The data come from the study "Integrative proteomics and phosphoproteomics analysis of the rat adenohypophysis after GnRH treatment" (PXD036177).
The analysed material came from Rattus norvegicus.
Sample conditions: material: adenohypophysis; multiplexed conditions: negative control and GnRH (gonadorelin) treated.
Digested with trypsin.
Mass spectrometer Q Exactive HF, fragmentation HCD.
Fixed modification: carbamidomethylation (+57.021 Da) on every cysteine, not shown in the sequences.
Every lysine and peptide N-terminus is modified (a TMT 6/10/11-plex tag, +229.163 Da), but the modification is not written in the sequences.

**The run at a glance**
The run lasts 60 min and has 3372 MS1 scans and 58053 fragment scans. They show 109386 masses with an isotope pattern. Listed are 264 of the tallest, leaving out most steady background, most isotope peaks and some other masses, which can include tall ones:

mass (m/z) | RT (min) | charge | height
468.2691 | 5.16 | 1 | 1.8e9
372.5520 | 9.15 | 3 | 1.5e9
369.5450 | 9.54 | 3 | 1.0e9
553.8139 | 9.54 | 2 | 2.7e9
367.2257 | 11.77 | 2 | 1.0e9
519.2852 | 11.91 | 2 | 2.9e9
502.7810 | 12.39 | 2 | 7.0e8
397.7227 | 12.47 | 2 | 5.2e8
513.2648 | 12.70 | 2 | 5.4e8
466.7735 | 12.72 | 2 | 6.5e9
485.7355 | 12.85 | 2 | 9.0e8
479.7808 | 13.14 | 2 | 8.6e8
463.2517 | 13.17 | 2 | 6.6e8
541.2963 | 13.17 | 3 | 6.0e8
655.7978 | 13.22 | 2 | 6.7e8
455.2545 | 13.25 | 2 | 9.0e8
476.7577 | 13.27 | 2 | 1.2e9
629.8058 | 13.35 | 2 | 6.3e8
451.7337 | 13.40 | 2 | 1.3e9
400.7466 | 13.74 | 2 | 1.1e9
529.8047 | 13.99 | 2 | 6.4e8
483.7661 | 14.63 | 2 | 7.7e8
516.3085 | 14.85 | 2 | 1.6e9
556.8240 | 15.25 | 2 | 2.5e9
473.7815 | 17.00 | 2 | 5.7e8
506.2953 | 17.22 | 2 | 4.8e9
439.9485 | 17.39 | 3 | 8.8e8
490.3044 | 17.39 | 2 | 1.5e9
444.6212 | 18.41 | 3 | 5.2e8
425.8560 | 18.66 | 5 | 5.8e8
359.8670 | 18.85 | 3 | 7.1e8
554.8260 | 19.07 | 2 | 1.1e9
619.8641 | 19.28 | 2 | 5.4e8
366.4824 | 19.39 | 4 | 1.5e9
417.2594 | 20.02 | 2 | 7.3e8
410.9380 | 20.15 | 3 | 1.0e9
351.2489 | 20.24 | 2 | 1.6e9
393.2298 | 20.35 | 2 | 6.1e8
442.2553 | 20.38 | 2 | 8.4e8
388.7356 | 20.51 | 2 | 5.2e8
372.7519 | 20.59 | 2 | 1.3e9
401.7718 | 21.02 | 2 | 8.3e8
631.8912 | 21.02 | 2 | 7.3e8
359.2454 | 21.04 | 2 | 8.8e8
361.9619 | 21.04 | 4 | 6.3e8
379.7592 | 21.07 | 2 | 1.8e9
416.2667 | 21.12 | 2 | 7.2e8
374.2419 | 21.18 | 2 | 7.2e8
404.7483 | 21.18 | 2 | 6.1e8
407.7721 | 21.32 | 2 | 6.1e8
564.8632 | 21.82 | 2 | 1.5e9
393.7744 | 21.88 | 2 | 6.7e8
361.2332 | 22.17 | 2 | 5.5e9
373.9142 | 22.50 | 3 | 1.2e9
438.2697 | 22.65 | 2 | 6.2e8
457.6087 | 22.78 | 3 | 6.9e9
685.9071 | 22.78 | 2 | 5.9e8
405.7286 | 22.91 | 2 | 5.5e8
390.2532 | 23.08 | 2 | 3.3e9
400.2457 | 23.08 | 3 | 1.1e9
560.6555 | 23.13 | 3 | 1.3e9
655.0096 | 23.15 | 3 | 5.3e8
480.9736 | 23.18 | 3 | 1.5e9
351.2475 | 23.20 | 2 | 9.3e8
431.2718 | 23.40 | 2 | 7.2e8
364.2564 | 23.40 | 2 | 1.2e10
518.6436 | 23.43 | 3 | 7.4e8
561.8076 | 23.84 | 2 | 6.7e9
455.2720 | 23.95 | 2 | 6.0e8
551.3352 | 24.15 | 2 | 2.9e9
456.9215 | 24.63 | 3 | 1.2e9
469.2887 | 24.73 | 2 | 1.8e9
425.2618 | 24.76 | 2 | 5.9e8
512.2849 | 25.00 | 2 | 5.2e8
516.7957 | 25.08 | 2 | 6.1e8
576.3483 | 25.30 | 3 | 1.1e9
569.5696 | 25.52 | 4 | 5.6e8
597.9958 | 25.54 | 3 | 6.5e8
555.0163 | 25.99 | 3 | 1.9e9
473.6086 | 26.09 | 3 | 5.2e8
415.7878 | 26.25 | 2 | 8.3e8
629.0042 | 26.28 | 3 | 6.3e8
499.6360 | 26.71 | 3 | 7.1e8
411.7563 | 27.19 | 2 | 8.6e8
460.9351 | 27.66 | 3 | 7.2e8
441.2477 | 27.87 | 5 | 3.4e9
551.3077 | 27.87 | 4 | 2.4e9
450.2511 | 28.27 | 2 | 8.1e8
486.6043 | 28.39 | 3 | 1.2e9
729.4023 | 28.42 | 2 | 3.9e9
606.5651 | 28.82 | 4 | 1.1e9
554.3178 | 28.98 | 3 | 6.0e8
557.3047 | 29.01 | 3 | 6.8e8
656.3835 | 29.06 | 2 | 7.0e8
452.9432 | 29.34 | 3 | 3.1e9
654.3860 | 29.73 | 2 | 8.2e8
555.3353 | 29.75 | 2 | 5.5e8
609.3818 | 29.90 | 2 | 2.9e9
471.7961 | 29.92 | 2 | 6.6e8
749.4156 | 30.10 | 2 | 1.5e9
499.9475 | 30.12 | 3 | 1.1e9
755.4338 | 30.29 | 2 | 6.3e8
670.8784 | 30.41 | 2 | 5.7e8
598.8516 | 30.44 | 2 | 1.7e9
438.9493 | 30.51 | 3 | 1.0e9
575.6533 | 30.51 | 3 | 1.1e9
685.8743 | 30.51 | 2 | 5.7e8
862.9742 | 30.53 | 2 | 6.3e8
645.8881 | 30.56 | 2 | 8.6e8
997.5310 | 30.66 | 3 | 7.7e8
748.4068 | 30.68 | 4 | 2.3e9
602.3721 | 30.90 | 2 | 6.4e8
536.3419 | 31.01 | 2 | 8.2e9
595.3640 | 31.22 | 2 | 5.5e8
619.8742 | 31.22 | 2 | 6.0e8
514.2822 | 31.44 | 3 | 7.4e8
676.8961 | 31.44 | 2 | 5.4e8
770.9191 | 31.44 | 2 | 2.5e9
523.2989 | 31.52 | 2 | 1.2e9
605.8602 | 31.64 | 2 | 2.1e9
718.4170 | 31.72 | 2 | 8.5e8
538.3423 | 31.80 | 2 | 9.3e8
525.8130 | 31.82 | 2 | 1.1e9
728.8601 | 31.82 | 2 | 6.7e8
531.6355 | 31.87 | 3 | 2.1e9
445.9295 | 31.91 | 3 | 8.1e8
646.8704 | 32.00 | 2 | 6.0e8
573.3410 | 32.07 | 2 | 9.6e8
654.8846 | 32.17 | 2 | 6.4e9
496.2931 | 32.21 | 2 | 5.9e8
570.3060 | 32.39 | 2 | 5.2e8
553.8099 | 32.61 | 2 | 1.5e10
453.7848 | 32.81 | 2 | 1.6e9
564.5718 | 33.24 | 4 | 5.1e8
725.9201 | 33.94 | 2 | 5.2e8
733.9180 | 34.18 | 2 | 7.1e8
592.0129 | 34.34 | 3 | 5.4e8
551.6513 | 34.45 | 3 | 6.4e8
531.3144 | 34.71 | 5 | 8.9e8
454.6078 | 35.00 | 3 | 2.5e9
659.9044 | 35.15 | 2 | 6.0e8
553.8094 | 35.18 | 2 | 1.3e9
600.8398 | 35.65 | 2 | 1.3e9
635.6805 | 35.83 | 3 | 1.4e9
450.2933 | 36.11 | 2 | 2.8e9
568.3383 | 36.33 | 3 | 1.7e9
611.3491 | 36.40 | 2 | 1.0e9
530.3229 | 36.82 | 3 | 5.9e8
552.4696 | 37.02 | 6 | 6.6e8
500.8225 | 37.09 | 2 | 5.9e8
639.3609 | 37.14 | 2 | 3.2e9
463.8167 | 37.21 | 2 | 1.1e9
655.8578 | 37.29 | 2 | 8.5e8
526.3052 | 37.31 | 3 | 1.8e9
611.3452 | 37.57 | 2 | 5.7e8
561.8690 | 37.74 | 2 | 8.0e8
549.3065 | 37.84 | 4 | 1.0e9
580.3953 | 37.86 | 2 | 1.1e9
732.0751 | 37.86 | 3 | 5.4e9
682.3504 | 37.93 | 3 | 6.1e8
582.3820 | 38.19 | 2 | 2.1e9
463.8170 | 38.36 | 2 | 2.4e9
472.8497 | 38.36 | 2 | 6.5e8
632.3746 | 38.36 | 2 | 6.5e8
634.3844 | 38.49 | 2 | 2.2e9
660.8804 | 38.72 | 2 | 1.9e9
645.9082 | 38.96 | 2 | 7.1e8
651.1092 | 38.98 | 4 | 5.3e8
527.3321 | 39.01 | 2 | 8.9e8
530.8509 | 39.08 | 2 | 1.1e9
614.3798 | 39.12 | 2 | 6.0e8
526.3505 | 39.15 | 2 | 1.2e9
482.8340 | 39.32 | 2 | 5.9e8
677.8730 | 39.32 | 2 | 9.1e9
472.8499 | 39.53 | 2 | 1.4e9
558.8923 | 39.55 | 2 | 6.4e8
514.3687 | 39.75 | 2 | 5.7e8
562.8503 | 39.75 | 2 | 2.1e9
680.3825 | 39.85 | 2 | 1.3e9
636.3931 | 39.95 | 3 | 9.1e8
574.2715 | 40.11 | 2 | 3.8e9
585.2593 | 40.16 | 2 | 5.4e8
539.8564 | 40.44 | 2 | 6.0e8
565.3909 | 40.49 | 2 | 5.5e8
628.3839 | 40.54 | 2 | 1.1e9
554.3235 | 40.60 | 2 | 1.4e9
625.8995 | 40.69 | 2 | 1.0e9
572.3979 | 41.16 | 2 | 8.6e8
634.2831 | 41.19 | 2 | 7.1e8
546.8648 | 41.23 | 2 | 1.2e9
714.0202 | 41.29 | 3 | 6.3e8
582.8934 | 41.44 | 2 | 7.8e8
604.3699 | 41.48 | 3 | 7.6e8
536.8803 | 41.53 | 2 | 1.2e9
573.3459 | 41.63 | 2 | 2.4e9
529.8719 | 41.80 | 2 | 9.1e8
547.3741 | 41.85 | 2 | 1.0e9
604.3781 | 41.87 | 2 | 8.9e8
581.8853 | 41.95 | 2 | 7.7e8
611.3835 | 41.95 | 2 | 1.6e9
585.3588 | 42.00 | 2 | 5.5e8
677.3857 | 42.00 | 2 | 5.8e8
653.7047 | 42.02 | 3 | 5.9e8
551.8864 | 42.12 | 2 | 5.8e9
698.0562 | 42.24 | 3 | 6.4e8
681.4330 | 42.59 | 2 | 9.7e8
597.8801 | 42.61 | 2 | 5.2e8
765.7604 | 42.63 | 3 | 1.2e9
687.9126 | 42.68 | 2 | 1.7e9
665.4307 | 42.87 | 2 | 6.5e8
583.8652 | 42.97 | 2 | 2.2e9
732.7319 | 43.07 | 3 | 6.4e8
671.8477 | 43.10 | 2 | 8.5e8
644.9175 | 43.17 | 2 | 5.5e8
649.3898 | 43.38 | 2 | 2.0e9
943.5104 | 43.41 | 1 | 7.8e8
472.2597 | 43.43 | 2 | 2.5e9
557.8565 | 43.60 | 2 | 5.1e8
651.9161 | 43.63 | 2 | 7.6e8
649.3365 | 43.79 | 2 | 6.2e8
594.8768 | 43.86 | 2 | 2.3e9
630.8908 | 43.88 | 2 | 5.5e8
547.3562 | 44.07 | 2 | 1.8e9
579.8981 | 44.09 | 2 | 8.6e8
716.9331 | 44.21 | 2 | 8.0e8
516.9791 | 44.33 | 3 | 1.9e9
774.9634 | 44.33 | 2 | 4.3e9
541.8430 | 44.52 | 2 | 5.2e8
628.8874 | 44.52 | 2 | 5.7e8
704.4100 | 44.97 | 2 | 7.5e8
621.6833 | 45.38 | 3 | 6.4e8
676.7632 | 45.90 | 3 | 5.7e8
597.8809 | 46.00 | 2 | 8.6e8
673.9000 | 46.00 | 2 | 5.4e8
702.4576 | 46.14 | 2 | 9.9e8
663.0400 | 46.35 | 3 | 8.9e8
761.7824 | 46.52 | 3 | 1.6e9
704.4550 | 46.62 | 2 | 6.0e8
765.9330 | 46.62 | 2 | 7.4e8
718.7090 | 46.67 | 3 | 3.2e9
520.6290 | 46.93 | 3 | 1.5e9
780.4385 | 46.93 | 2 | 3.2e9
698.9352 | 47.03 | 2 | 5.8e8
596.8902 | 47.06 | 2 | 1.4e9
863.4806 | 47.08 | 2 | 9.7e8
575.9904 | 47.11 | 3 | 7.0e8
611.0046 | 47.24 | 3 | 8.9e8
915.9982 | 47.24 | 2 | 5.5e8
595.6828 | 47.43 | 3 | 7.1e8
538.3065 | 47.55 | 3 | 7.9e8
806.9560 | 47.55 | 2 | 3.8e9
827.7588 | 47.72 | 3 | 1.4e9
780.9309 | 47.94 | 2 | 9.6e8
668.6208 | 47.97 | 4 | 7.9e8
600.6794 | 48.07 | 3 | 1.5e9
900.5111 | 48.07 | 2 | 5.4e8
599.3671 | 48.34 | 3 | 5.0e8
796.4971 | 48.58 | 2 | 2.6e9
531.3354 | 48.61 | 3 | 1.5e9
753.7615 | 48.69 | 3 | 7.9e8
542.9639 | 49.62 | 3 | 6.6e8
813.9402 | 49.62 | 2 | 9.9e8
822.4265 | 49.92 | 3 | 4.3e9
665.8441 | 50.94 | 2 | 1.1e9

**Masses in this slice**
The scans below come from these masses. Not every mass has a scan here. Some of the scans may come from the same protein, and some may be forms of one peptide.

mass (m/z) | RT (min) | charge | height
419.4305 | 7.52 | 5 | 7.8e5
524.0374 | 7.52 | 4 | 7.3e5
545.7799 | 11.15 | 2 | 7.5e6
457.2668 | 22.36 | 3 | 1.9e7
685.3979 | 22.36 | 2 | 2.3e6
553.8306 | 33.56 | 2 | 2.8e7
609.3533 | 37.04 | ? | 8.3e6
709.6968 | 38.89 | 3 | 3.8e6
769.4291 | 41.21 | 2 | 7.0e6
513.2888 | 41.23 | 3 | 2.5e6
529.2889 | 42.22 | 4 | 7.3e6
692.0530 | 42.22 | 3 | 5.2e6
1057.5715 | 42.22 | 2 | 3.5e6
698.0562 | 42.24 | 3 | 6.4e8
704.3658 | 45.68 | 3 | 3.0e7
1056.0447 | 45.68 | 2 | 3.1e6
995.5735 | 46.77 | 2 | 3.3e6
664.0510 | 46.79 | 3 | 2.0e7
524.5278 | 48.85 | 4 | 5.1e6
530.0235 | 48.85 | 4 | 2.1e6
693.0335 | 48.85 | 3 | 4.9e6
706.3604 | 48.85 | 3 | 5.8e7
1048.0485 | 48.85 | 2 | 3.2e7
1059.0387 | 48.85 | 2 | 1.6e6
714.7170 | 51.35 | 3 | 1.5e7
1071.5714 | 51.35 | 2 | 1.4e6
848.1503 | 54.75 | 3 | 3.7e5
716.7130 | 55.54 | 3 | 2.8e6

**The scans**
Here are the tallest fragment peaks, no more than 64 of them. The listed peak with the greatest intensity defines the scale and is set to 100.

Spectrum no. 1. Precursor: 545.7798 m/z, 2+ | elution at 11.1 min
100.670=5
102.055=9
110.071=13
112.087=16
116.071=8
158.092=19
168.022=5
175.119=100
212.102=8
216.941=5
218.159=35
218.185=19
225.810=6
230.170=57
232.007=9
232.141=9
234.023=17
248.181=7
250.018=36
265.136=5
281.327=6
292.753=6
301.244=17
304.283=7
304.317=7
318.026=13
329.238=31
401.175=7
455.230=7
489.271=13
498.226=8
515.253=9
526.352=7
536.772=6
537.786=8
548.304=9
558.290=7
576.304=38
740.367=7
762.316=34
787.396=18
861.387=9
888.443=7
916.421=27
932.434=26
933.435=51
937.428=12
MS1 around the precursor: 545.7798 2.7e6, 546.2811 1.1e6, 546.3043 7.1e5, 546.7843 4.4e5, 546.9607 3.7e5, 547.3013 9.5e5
What each peak is:
175.119,y1
515.253,y4
762.316,y6
329.238,b1
489.271,b2
576.304,b3
787.396,b5
916.421,b6
158.092,y1-17
401.175,y3-17
498.226,y4-17
558.290,b3-18
301.244,a1
548.304,a3
888.443,a6
536.772,prec-18^2
212.102,int. PN
102.055,imm E
112.087,imm R-17
230.170,intact tag
Possible sequences:
1. VCSPNER: 0.90
Source protein: RAB GTPase activating protein 1 (Rabgap1, D3ZX42)

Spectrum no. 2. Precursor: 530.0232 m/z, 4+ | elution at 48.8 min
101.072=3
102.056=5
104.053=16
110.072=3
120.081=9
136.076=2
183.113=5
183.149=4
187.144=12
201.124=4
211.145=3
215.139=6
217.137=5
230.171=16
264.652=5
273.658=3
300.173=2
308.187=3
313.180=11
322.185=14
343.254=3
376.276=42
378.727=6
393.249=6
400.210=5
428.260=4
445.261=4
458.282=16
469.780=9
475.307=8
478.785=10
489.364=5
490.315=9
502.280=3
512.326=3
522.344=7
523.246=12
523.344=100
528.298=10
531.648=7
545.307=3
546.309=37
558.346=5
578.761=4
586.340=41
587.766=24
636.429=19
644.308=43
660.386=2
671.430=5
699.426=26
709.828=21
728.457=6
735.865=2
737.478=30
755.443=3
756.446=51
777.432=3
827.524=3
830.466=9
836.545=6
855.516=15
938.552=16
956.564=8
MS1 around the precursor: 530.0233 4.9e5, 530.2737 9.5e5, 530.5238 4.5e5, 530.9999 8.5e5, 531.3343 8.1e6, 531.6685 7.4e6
What each peak is:
376.276,y1
490.315,y2
777.432,y5
523.246,y7^2
587.766,y8^2
644.308,y9^2
709.828,y10^2
343.254,b1
458.282,b2
586.340,b3
699.426,b4
830.466,b5
578.761,y8-18^2
558.346,a3
671.430,a4
101.072,imm Q
102.056,imm E
104.053,imm M
230.171,intact tag
Possible sequences:
1. IDQLMIEMDGTENK, carrying a sodium ion in place of a proton (+21.982 Da) at an undetermined site: 0.90
Source protein: Alpha-enolase (Eno1, P04764)

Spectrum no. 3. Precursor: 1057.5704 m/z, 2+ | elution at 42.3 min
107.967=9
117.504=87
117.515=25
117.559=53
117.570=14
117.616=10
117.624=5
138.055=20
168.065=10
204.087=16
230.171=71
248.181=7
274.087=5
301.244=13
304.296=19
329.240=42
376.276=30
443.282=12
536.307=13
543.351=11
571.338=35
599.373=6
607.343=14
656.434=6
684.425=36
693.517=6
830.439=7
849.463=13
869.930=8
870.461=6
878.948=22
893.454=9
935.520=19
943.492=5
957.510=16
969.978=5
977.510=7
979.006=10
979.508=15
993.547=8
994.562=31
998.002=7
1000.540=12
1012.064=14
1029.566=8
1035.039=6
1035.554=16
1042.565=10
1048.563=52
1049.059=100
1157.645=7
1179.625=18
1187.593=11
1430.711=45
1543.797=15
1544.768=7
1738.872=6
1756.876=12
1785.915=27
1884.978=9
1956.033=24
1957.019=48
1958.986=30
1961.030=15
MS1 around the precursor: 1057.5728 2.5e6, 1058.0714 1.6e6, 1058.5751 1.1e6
What each peak is:
376.276,y1
536.307,y2
607.343,y3
935.520,y6
1187.593,y8
1430.711,y11
1543.797,y12
1785.915,y14
893.454,y14^2
329.240,b1
443.282,b2
571.338,b3
684.425,b4
1179.625,b9
1738.872,b14
301.244,a1
543.351,a3
656.434,a4
1048.563,prec-18^2
1049.059,prec-17^2
230.171,intact tag
Possible sequences:
1. VNQIGSVTESLQACK, carrying a sodium ion in place of a proton (+21.982 Da) at an undetermined site: 0.55
2. VNQIGSVTESIQACK plus a sodium ion in place of a proton (+21.982 Da), site not determined: 0.35
Mass alone cannot separate the I and L versions.
Source protein: Alpha-enolase (Eno1, P04764) (or a close relative)

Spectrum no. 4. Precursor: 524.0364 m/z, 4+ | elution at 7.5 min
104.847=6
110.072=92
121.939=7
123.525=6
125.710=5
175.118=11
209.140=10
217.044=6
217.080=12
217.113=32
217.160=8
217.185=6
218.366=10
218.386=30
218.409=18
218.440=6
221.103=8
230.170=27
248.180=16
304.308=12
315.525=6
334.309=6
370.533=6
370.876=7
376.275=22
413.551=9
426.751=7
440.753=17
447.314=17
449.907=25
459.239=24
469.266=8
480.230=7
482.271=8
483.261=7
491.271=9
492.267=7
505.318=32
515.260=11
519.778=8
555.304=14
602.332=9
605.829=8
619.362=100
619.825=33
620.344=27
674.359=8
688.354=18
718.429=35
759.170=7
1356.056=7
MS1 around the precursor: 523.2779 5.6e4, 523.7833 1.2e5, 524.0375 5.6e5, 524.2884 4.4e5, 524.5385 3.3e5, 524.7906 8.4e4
What each peak is:
376.275,y1
505.318,y2
619.362,y3
718.429,y4
440.753,b7^2
491.271,b8^2
555.304,b9^2
619.825,b10^2
413.551,b10^3
688.354,b11^2
459.239,b11^3
492.267,b12^3
602.332,y3-17
482.271,b8-18^2
519.778,prec-17^4
110.072,imm H
230.170,intact tag
Possible sequences:
1. RGAAASHTQEHVNEK: 0.99
Source protein: Calpastatin (Cast, P27321)

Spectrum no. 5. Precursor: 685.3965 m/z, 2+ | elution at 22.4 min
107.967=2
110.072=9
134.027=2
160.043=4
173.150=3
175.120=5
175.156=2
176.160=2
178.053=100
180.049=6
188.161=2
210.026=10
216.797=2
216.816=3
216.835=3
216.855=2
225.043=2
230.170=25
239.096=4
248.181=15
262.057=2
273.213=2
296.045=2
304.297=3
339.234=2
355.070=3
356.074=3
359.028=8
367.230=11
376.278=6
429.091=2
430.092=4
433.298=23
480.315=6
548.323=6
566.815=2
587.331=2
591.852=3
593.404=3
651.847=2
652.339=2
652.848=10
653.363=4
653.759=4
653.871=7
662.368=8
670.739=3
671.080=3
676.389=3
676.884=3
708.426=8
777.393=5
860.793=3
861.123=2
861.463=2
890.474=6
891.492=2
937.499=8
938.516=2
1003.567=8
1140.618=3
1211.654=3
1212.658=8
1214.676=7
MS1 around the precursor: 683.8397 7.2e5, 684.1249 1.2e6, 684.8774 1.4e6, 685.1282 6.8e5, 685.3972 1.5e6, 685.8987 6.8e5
What each peak is:
376.278,y1
433.298,y2
548.323,y3
662.368,y4
777.393,y5
890.474,y6
1003.567,y7
367.230,b1
480.315,b2
593.404,b3
708.426,b4
937.499,b6
339.234,a1
676.389,prec-18^2
676.884,prec-17^2
110.072,imm H
230.170,intact tag
Possible sequences:
1. HLLDNDGK: 0.99
Source protein: Calpastatin (Cast, P27321)

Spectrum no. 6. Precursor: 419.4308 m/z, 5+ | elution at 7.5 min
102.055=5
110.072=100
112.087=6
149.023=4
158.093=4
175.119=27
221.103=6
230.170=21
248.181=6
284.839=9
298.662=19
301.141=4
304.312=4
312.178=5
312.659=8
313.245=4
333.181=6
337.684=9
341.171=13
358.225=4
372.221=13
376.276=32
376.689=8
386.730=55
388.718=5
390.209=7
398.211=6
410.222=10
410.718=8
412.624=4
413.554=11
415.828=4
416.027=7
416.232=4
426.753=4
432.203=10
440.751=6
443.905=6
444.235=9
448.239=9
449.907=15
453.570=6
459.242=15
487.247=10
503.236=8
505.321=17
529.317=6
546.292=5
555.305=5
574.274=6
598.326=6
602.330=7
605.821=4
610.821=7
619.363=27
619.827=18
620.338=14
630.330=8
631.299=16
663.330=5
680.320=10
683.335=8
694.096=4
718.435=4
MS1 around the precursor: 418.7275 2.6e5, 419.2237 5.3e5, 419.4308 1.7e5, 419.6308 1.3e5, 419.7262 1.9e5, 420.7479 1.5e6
Same neutral mass as scan 4, at another charge and at about the same time. The peaks in common include that scan's b9^2, b10^2, b10^3, b11^3, y1, y2, y3 and y4.
What each peak is:
376.276,y1
505.321,y2
619.363,y3
718.435,y4
372.221,b6^2
440.751,b7^2
555.305,b9^2
619.827,b10^2
413.554,b10^3
459.242,b11^3
602.330,y3-17
598.326,y8-18^2
610.821,b10-18^2
415.828,prec-18^5
416.027,prec-17^5
102.055,imm E
110.072,imm H
112.087,imm R-17
230.170,intact tag
416.232,prec-17^5 13C
Possible sequences:
1. RGAAASHTQEHVNEK: 0.99
Source protein: Calpastatin (Cast, P27321)

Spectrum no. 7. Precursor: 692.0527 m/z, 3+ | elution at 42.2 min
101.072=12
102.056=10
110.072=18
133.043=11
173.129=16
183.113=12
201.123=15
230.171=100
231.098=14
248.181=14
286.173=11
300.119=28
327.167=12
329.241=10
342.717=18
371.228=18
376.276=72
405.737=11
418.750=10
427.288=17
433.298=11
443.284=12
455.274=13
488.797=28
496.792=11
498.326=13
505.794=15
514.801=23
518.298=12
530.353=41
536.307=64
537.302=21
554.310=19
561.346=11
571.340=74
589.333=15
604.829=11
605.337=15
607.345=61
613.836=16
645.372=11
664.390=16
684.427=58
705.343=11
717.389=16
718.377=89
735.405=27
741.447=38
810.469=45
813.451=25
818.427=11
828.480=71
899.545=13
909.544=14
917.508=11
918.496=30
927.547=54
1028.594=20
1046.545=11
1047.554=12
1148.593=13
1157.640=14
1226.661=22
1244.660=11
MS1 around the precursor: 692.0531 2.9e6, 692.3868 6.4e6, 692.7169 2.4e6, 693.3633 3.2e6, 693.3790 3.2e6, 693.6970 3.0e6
What each peak is:
376.276,y1
536.307,y2
607.345,y3
735.405,y4
917.508,y6
1046.545,y7
329.241,b1
443.284,b2
571.340,b3
684.427,b4
741.447,b5
828.480,b6
927.547,b7
1028.594,b8
1157.640,b9
1226.661,b10
518.298,y2-18
589.333,y3-18
717.389,y4-18
718.377,y4-17
554.310,b3-17
810.469,b6-18
909.544,b7-18
173.129,int. VT-28
183.113,int. S[Dehydrated]L
201.123,int. VT
231.098,int. TE
300.119,int. TES[Dehydrated]
101.072,imm Q
102.056,imm E
133.043,imm C(cam)
230.171,intact tag
1047.554,y7 13C
Possible sequences:
1. VNQIGSVTES[Dehydrated]LQACK: 0.55
2. VNQIGSVTES[Dehydrated]IQACK: 0.35
Mass alone cannot separate the I and L versions.
Source protein: Alpha-enolase (Eno1, P04764) (or a close relative)

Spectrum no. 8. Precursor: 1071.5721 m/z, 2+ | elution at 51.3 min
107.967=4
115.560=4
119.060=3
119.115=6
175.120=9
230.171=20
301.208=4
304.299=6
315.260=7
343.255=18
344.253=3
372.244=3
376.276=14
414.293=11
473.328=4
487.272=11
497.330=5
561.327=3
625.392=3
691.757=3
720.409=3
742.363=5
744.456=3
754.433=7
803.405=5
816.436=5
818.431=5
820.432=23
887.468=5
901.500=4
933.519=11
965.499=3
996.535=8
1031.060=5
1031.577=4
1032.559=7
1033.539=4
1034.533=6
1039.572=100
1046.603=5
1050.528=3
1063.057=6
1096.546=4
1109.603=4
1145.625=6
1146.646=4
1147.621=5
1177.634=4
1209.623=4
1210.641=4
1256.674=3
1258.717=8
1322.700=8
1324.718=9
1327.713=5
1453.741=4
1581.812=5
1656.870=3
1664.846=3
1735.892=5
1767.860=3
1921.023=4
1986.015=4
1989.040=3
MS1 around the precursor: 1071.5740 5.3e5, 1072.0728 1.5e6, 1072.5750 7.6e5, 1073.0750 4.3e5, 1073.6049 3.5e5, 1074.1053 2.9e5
What each peak is:
175.120,y1
820.432,y8
933.519,y9
1046.603,y10
1177.634,y11
1324.718,y12
1581.812,y14
343.255,b1
414.293,b2
561.327,b3
818.431,b5
965.499,b6
1096.546,b7
1209.623,b8
1322.700,b9
803.405,y8-17
1664.846,y15-64
1735.892,y16-64
497.330,b3-64
625.392,b4-64
754.433,b5-64
901.500,b6-64
1145.625,b8-64
1258.717,b9-64
315.260,a1
1039.572,prec-64^2
1063.057,prec-17^2
230.171,intact tag
Possible sequences:
1. LAM[Oxidation]QEFMILPVGASSFR: 0.99
Source protein: Alpha-enolase (Eno1, P04764)

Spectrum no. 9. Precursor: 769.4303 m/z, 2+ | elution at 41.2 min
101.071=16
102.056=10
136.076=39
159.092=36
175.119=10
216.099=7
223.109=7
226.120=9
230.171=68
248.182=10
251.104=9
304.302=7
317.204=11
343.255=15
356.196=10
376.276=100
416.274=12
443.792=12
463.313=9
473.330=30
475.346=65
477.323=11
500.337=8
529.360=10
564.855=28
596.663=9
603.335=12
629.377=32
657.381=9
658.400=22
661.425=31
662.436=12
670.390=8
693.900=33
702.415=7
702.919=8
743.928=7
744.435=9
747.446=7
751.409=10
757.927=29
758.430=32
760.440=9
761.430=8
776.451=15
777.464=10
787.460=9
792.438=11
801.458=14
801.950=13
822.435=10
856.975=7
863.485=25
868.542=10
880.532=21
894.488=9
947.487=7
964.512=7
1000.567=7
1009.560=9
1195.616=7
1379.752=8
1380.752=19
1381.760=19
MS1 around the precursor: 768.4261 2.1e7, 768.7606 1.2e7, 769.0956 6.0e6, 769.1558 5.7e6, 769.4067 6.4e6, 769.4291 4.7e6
What each peak is:
376.276,y1
477.323,y2
822.435,y5
1195.616,y8
343.255,b1
603.335,b3
787.460,b5
947.487,b6
102.056,imm E
230.171,intact tag
Possible sequences:
1. LMELACNTK: 0.99
Source protein: RAB GTPase activating protein 1 (Rabgap1, D3ZX42)

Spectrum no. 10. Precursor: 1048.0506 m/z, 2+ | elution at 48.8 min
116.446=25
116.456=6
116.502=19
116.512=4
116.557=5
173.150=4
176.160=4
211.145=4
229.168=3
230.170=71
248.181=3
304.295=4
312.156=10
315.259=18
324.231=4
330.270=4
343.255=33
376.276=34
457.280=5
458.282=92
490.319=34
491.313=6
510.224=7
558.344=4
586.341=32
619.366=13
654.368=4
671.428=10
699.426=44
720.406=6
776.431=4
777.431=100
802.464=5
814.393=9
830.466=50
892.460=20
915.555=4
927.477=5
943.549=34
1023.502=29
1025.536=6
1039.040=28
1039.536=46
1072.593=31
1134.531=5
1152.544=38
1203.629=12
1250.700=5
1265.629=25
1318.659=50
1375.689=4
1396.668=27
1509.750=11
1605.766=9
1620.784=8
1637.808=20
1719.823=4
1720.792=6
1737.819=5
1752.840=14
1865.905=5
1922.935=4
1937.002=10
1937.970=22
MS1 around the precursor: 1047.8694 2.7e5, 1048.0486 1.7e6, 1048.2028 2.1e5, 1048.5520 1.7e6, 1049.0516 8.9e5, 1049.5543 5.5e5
Against scan 2, this peptide measures about 21.98 Da lighter. Shared peaks include that scan's b1, b2, b3, b4, b5, y1, y2 and y5.
What each peak is:
376.276,y1
490.319,y2
619.366,y3
720.406,y4
777.431,y5
892.460,y6
1023.502,y7
1152.544,y8
1265.629,y9
1396.668,y10
1509.750,y11
1637.808,y12
1752.840,y13
343.255,b1
458.282,b2
586.341,b3
699.426,b4
830.466,b5
943.549,b6
1072.593,b7
1203.629,b8
1318.659,b9
1375.689,b10
1605.766,b12
1719.823,b13
1134.531,y8-18
1620.784,y12-17
315.259,a1
558.344,a3
671.428,a4
915.555,a6
1039.040,prec-18^2
1039.536,prec-17^2
230.170,intact tag
Possible sequences:
1. IDQLMIEMDGTENK: 0.99
Source protein: Alpha-enolase (Eno1, P04764)

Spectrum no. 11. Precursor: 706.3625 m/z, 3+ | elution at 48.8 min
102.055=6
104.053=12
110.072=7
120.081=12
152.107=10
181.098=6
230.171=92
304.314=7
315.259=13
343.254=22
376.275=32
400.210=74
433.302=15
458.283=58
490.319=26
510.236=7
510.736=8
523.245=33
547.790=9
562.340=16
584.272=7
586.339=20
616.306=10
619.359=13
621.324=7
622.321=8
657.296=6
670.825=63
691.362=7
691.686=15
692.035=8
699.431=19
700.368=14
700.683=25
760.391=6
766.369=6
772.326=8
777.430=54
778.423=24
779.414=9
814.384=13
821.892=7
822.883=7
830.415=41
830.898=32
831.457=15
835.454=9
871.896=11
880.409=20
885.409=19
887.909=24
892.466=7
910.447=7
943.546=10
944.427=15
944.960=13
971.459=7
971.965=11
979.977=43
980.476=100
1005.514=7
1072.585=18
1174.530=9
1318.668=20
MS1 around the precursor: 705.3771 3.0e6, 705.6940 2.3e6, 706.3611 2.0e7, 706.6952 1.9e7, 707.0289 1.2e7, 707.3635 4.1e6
Same neutral mass as scan 2, in a different charge state and at about the same time. Recurring here: scan 2's b1, b2, b3, b4, y1, y2, y5 and y7^2.
What each peak is:
376.275,y1
490.319,y2
619.359,y3
777.430,y5
523.245,y7^2
1174.530,y8
766.369,y11^2
887.909,y13^2
343.254,b1
458.283,b2
586.339,b3
699.431,b4
943.546,b6
1072.585,b7
821.892,y12-17^2
315.259,a1
700.683,prec-17^3
102.055,imm E
104.053,imm M
230.171,intact tag
Possible sequences:
1. IDQLMIEMDGTENK and a sodium ion in place of a proton (+21.982 Da), position not fixed by the fragments: 0.90
Source protein: Alpha-enolase (Eno1, P04764)

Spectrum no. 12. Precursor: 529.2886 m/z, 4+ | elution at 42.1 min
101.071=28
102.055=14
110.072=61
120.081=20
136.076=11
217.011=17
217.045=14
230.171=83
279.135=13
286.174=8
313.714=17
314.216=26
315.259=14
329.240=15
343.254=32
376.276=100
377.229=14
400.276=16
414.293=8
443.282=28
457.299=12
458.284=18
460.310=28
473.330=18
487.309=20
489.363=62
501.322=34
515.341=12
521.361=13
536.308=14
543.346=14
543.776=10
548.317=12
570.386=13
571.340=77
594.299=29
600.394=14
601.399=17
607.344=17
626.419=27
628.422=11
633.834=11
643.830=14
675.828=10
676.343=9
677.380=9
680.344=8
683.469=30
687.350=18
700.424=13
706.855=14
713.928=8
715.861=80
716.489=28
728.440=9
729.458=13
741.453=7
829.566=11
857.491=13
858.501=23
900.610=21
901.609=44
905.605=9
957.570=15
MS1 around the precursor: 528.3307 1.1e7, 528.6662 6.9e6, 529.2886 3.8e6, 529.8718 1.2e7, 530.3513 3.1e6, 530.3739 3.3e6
What each peak is:
376.276,y1
536.308,y2
607.344,y3
543.776,y7^2
594.299,y8^2
643.830,y9^2
687.350,y10^2
715.861,y11^2
329.240,b1
443.282,b2
571.340,b3
741.453,b5
706.855,y11-18^2
543.346,a3
101.071,imm Q
230.171,intact tag
Possible sequences:
1. VNQIGSVTESLQACK, carrying a sodium ion in place of a proton (+21.982 Da) at an undetermined site: 0.55
2. VNQIGSVTESIQACK with a sodium ion in place of a proton (+21.982 Da); the site is not settled: 0.35
Mass alone cannot separate the I and L versions.
Source protein: Alpha-enolase (Eno1, P04764) (or a close relative)

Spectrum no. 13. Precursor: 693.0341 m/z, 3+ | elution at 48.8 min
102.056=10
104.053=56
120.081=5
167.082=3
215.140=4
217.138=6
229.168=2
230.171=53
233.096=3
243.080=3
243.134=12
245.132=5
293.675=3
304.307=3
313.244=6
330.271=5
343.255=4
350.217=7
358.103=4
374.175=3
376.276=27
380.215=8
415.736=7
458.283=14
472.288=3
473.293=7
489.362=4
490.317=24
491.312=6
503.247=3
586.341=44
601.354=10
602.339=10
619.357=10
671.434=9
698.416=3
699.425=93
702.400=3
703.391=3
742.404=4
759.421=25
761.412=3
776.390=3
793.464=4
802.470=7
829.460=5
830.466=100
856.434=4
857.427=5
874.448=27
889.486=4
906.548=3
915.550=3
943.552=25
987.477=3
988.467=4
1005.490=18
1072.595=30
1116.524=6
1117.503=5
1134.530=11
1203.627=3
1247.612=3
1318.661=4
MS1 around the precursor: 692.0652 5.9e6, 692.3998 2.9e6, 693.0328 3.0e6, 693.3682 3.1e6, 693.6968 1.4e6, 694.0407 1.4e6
Relative to scan 10, the neutral mass is about 18.01 Da lighter. Shared peaks include scan 10's b5, b6, b7, b8, b9, y1, y2 and y3. Shifted by that mass: scan 10's y4 to 702.400, y5 to 759.421, y6 to 874.448, y7 to 1005.490, y8 to 1134.530.
What each peak is:
376.276,y1
490.317,y2
619.357,y3
702.400,y4
759.421,y5
380.215,y5^2
874.448,y6
1005.490,y7
503.247,y7^2
1134.530,y8
1247.612,y9
343.255,b1
458.283,b2
586.341,b3
699.425,b4
830.466,b5
943.552,b6
1072.595,b7
1203.627,b8
1318.661,b9
473.293,y2-17
601.354,y3-18
602.339,y3-17
856.434,y6-18
857.427,y6-17
987.477,y7-18
988.467,y7-17
1116.524,y8-18
1117.503,y8-17
671.434,a4
802.470,a5
915.550,a6
215.140,int. IE-28
217.138,int. LM-28
243.134,int. IE
245.132,int. LM
374.175,int. MIE
102.056,imm E
104.053,imm M
230.171,intact tag
Possible sequences:
1. IDQLMIEMDGT[Dehydrated]ENK: 0.90
Source protein: Alpha-enolase (Eno1, P04764)

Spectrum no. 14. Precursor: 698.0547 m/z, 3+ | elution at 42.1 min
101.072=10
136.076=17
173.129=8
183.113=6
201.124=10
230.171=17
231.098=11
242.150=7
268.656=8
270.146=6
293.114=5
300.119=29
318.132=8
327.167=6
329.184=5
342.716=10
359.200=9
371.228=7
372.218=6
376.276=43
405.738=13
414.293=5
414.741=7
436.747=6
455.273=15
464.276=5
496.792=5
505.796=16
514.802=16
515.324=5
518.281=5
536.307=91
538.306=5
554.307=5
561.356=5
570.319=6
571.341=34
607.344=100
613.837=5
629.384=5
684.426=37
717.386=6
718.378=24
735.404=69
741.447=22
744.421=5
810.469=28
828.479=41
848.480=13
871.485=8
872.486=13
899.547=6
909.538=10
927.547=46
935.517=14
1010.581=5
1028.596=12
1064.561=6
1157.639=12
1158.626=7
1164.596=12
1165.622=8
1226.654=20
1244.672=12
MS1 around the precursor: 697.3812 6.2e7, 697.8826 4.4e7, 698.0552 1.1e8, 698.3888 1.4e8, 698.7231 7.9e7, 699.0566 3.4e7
What each peak is:
376.276,y1
536.307,y2
268.656,y2^2
607.344,y3
735.404,y4
848.480,y5
935.517,y6
1064.561,y7
571.341,b3
684.426,b4
741.447,b5
828.479,b6
927.547,b7
1028.596,b8
1157.639,b9
1244.672,b10
718.378,y4-17
810.469,b6-18
909.538,b7-18
1010.581,b8-18
1226.654,b10-18
899.547,a7
173.129,int. VT-28
183.113,int. VT-18
201.124,int. VT
231.098,int. TE
242.150,int. QI
300.119,int. TES-18
318.132,int. TES
329.184,int. SLQ
101.072,imm Q
230.171,intact tag
Possible sequences:
1. VNQIGSVTESLQACK: 0.50
2. VNQIGSVTESIQACK: 0.50
Mass alone cannot separate the I and L versions.
Source protein: Alpha-enolase (Eno1, P04764) (or a close relative)

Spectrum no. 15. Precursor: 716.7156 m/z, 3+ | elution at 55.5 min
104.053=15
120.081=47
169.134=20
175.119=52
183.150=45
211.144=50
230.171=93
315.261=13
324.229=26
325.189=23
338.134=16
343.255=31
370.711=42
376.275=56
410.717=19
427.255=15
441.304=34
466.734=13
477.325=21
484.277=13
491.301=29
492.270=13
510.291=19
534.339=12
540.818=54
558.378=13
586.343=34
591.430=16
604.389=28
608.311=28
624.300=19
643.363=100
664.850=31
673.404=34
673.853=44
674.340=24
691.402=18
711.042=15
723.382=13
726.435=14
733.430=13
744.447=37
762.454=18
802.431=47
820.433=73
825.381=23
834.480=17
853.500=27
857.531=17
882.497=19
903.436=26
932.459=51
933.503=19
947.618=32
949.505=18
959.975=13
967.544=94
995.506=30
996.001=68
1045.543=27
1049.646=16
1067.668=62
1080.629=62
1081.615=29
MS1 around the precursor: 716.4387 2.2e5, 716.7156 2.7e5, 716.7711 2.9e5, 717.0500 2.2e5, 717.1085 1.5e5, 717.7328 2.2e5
What each peak is: no ion series assigned
Possible sequences: no reliable match

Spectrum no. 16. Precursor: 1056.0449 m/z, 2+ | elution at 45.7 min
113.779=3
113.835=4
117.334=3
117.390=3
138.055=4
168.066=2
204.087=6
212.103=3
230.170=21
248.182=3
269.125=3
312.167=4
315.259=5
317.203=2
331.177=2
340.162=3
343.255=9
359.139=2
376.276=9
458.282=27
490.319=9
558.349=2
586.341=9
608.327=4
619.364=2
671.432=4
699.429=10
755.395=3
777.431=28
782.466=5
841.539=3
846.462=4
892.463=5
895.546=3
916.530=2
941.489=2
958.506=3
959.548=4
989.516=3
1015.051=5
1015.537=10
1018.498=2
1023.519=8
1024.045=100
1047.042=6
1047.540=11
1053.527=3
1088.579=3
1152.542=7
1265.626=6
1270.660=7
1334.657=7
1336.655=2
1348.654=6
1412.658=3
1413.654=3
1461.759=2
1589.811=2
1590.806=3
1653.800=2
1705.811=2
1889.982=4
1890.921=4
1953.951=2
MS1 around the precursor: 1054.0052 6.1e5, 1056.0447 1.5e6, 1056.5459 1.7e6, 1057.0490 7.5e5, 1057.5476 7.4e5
Relative to scan 10, this peptide measures about 15.99 Da heavier. Recurring here: scan 10's b4, y1, y2, y3, y5, y6, y8 and y9. Moved by the same mass: scan 10's b5 to 846.462, b6 to 959.548, b7 to 1088.579, b9 to 1334.657, y10 to 1412.658.
What each peak is:
376.276,y1
490.319,y2
619.364,y3
777.431,y5
892.463,y6
1152.542,y8
1265.626,y9
1412.658,y10
1653.800,y12
343.255,b1
458.282,b2
586.341,b3
699.429,b4
846.462,b5
959.548,b6
1088.579,b7
1334.657,b9
1348.654,y10-64
1589.811,y12-64
782.466,b5-64
895.546,b6-64
1270.660,b9-64
315.259,a1
558.349,a3
671.432,a4
1024.045,prec-64^2
1047.042,prec-18^2
1047.540,prec-17^2
230.170,intact tag
1413.654,y10 13C
1590.806,y12-64 13C
Possible sequences:
1. IDQLM[Oxidation]IEMDGTENK: 0.99
Source protein: Alpha-enolase (Eno1, P04764)

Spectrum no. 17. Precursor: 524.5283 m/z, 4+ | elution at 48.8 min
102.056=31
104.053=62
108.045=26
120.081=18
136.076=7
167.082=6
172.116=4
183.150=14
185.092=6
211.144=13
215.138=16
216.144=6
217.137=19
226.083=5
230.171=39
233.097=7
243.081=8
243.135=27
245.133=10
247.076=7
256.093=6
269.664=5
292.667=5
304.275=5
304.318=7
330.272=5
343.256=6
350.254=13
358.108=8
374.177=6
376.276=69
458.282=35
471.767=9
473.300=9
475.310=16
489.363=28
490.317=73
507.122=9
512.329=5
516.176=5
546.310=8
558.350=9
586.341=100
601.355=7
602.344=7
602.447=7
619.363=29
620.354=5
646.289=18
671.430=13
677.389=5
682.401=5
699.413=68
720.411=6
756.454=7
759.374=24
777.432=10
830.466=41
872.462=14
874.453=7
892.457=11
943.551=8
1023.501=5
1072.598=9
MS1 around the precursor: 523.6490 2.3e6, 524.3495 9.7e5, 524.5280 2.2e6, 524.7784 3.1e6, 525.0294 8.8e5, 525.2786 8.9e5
Same neutral mass as scan 10, at another charge and at about the same time. Shared peaks include scan 10's b7, y1, y2, y3, y4, y5, y6 and y7.
What each peak is:
376.276,y1
490.317,y2
619.363,y3
720.411,y4
777.432,y5
892.457,y6
1023.501,y7
343.256,b1
458.282,b2
586.341,b3
830.466,b5
943.551,b6
1072.598,b7
601.355,y3-18
874.453,y6-18
682.401,b4-17
558.350,a3
215.138,int. IE-28
217.137,int. LM-28
243.135,int. IE
245.133,int. LM
247.076,int. MD
374.177,int. MIE
102.056,imm E
104.053,imm M
230.171,intact tag
Possible sequences:
1. IDQLMIEMDGTENK: 0.99
Source protein: Alpha-enolase (Eno1, P04764)

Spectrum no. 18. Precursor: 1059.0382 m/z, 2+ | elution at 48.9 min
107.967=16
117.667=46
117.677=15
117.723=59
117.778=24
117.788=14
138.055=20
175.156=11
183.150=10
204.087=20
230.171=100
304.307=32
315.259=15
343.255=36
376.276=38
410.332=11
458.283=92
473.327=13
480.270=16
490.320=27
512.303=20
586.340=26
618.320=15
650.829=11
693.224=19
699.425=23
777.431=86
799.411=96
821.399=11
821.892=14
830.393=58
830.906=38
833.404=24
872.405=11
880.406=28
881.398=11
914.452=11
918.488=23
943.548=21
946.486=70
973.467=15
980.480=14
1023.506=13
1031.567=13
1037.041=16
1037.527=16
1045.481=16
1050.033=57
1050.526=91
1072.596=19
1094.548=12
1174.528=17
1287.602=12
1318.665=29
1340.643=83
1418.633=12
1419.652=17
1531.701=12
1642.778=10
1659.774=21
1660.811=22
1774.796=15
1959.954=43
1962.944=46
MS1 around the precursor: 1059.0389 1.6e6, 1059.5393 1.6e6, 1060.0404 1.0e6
The same neutral mass as scan 2, at another charge and at about the same time. Shared peaks include that scan's b1, b2, b3, b4, y1, y2 and y5.
What each peak is:
376.276,y1
490.320,y2
777.431,y5
914.452,y6
1045.481,y7
1174.528,y8
1287.602,y9
1418.633,y10
1531.701,y11
1659.774,y12
830.393,y12^2
1774.796,y13
343.255,b1
458.283,b2
586.340,b3
699.425,b4
943.548,b6
1072.596,b7
1340.643,b9
1642.778,y12-17
821.399,y12-18^2
821.892,y12-17^2
315.259,a1
1050.033,prec-18^2
1050.526,prec-17^2
230.171,intact tag
Possible sequences:
1. IDQLMIEMDGTENK and a sodium ion in place of a proton (+21.982 Da), position not fixed by the fragments: 0.90
Source protein: Alpha-enolase (Eno1, P04764)

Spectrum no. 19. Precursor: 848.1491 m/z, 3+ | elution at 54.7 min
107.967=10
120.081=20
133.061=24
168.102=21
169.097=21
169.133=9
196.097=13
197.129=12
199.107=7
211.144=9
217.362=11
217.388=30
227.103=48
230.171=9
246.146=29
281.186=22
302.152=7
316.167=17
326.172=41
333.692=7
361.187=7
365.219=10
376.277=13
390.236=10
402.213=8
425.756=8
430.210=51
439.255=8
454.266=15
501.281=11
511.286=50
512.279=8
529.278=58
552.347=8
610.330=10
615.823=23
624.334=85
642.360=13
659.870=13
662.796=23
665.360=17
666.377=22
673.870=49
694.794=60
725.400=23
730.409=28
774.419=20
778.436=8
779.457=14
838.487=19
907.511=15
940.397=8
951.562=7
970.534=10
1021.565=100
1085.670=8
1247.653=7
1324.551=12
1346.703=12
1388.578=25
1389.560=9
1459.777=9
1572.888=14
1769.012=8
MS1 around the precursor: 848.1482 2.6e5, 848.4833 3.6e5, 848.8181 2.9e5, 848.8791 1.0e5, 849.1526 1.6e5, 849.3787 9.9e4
What each peak is:
133.061,y1
246.146,y2
774.419,y7
970.534,y9
666.377,b4
333.692,b4^2
779.457,b5
390.236,b5^2
425.756,b6^2
907.511,b7
454.266,b7^2
1021.565,b8
511.286,b8^2
1247.653,b10
624.334,b10^2
1346.703,b11
673.870,b11^2
730.409,b12^2
1572.888,b13
1769.012,b15
615.823,b10-17^2
665.360,b11-17^2
778.436,b13-17^2
169.097,int. PA
169.133,int. PV-28
197.129,int. PV
199.107,int. PE-28
211.144,int. LP
227.103,int. PE
316.167,int. PAF
326.172,int. PEV
361.187,int. FNV
365.219,int. PVPA
430.210,int. PAFN
439.255,int. PEVI
529.278,int. PAFNV
642.360,int. PAFNVI
120.081,imm F
230.171,intact tag
Possible sequences:
1. HIADLAGNPEVILPVPAFNVIN: 0.99
Source protein: Alpha-enolase (Eno1, P04764)

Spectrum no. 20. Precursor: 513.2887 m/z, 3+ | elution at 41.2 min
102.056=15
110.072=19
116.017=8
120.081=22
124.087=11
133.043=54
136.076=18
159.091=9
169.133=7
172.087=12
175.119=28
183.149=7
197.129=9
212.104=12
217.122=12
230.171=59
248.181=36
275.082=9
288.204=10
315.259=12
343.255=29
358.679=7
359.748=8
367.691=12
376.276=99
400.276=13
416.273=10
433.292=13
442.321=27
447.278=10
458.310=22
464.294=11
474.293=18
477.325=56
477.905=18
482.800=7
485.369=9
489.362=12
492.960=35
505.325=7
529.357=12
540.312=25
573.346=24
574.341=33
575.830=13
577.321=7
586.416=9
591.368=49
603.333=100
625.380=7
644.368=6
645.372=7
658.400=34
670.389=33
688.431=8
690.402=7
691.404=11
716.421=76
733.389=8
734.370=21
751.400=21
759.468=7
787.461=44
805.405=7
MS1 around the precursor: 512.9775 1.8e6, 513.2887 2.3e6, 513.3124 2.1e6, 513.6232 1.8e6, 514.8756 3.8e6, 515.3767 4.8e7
The same neutral mass as scan 9, at another charge and at about the same time. Shared peaks include scan 9's b1, b3, b5, y1 and y2.
What each peak is:
376.276,y1
477.325,y2
591.368,y3
751.400,y4
343.255,b1
474.293,b2
603.333,b3
716.421,b4
787.461,b5
574.341,y3-17
733.389,y4-18
734.370,y4-17
367.691,y4-17^2
805.405,y5-17
315.259,a1
688.431,a4
759.468,a5
275.082,int. CN
102.056,imm E
133.043,imm C(cam)
230.171,intact tag
Possible sequences:
1. LMELACNTK: 0.99
Source protein: RAB GTPase activating protein 1 (Rabgap1, D3ZX42)

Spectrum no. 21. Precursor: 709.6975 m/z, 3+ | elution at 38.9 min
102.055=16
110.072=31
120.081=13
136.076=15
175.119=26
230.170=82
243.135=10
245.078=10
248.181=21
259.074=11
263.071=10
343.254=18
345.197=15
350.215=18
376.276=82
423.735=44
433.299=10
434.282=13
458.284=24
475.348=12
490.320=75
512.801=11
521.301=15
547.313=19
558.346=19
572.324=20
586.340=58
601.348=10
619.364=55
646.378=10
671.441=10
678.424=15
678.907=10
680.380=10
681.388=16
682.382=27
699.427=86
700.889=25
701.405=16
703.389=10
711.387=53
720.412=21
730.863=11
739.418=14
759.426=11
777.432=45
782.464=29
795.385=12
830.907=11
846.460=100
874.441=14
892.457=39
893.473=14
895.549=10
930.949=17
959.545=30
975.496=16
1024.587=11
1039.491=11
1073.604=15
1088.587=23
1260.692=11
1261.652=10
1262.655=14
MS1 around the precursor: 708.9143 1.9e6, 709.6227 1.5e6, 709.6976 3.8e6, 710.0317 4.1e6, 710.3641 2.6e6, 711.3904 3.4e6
Against scan 16, the neutral mass is about 16.00 Da heavier. The peaks in common include scan 16's b5, b6, b7, y1, y2, y3, y5 and y6.
What each peak is:
376.276,y1
490.320,y2
619.364,y3
720.412,y4
777.432,y5
892.457,y6
1039.491,y7
343.254,b1
458.284,b2
586.340,b3
699.427,b4
846.460,b5
959.545,b6
1088.587,b7
601.348,y3-18
703.389,y4-17
759.426,y5-18
874.441,y6-18
975.496,y7-64
782.464,b5-64
895.549,b6-64
1024.587,b7-64
558.346,a3
243.135,int. IE
263.071,int. M[Oxidation]D
102.055,imm E
230.170,intact tag
Possible sequences:
1. IDQLM[Oxidation]IEM[Oxidation]DGTENK: 0.99
Source protein: Alpha-enolase (Eno1, P04764)

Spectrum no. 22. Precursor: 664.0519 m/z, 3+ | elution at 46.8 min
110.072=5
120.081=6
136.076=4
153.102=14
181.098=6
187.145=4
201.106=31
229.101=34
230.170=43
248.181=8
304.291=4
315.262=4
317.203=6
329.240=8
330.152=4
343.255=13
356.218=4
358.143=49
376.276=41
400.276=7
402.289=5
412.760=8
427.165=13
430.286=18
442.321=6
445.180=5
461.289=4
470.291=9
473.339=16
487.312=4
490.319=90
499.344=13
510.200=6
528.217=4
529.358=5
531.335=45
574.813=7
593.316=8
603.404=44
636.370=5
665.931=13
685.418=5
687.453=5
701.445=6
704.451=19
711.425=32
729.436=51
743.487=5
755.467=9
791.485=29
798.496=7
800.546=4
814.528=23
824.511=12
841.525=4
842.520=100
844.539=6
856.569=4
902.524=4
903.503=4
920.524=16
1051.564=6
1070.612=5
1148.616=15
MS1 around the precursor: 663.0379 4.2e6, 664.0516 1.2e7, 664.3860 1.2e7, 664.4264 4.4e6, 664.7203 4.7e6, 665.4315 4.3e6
What each peak is:
376.276,y1
490.319,y2
603.404,y3
704.451,y4
791.485,y5
920.524,y6
1051.564,y7
1148.616,y8
574.813,y8^2
317.203,b1
430.286,b2
531.335,b3
729.436,b5
842.520,b6
1070.612,b8
902.524,y6-18
903.503,y6-17
711.425,b5-18
824.511,b6-18
402.289,a2
701.445,a5
814.528,a6
201.106,int. PM-28
229.101,int. PM
358.143,int. PME
230.170,intact tag
Possible sequences:
1. SLTPTLPMESTLNK: 0.99
Source protein: Calpastatin (Cast, P27321)

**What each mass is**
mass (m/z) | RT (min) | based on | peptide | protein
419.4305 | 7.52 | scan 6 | RGAAASHTQEHVNEK | Cast
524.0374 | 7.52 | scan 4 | RGAAASHTQEHVNEK | Cast
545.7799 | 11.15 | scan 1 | VCSPNER | Rabgap1
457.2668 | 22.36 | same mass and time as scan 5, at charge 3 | HLLDNDGK | Cast
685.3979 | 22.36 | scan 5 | HLLDNDGK | Cast
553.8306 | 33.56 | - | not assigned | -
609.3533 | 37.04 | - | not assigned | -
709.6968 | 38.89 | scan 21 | IDQLM[Oxidation]IEM[Oxidation]DGTENK | Eno1
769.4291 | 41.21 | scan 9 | LMELACNTK | Rabgap1
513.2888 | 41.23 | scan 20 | LMELACNTK | Rabgap1
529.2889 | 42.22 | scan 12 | VNQIGSVTESLQACK, carrying a sodium ion in place of a proton (+21.982 Da) at an undetermined site (I or L uncertain) | Eno1 (or a close relative)
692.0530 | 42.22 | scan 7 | VNQIGSVTES[Dehydrated]LQACK (I or L uncertain) | Eno1 (or a close relative)
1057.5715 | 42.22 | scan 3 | VNQIGSVTESLQACK with a sodium ion in place of a proton (+21.982 Da); the site is not settled (I or L uncertain) | Eno1 (or a close relative)
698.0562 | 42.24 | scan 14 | VNQIGSVTESLQACK (I or L uncertain) | Eno1 (or a close relative)
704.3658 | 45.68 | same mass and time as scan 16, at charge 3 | IDQLM[Oxidation]IEMDGTENK | Eno1
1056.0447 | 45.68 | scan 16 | IDQLM[Oxidation]IEMDGTENK | Eno1
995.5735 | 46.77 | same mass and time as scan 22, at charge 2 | SLTPTLPMESTLNK | Cast
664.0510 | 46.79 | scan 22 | SLTPTLPMESTLNK | Cast
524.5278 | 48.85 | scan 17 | IDQLMIEMDGTENK | Eno1
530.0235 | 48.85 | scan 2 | IDQLMIEMDGTENK with a sodium ion in place of a proton (+21.982 Da) (unlocalised) | Eno1
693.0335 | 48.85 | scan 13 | IDQLMIEMDGT[Dehydrated]ENK | Eno1
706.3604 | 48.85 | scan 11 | IDQLMIEMDGTENK with a sodium ion in place of a proton (+21.982 Da) (unlocalised) | Eno1
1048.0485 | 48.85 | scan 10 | IDQLMIEMDGTENK | Eno1
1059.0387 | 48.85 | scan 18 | IDQLMIEMDGTENK + a sodium ion in place of a proton (+21.982 Da) (site open) | Eno1
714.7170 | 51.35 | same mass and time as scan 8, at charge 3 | LAM[Oxidation]QEFMILPVGASSFR | Eno1
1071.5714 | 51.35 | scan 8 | LAM[Oxidation]QEFMILPVGASSFR | Eno1
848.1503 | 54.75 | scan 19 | HIADLAGNPEVILPVPAFNVIN | Eno1
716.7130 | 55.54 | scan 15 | not assigned | -

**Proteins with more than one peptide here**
- Scans 1, 9 and 20: 2 peptides of RAB GTPase activating protein 1 (Rabgap1, D3ZX42). These scans cover residues 428-434 and 796-804 of its 1065 residues.
- Scans 2, 3, 7, 8, 10, 11, 12, 13, 14, 16, 17, 18, 19 and 21: 4 peptides of Alpha-enolase (Eno1, P04764). These scans cover residues 90-103, 133-154, 163-179 and 344-358 of its 434 residues. 1 of the peptides could also come from a close relative.
- Scans 4, 5, 6 and 22: 3 peptides of Calpastatin (Cast, P27321). These scans cover residues 16-30, 171-184 and 625-632 of its 713 residues.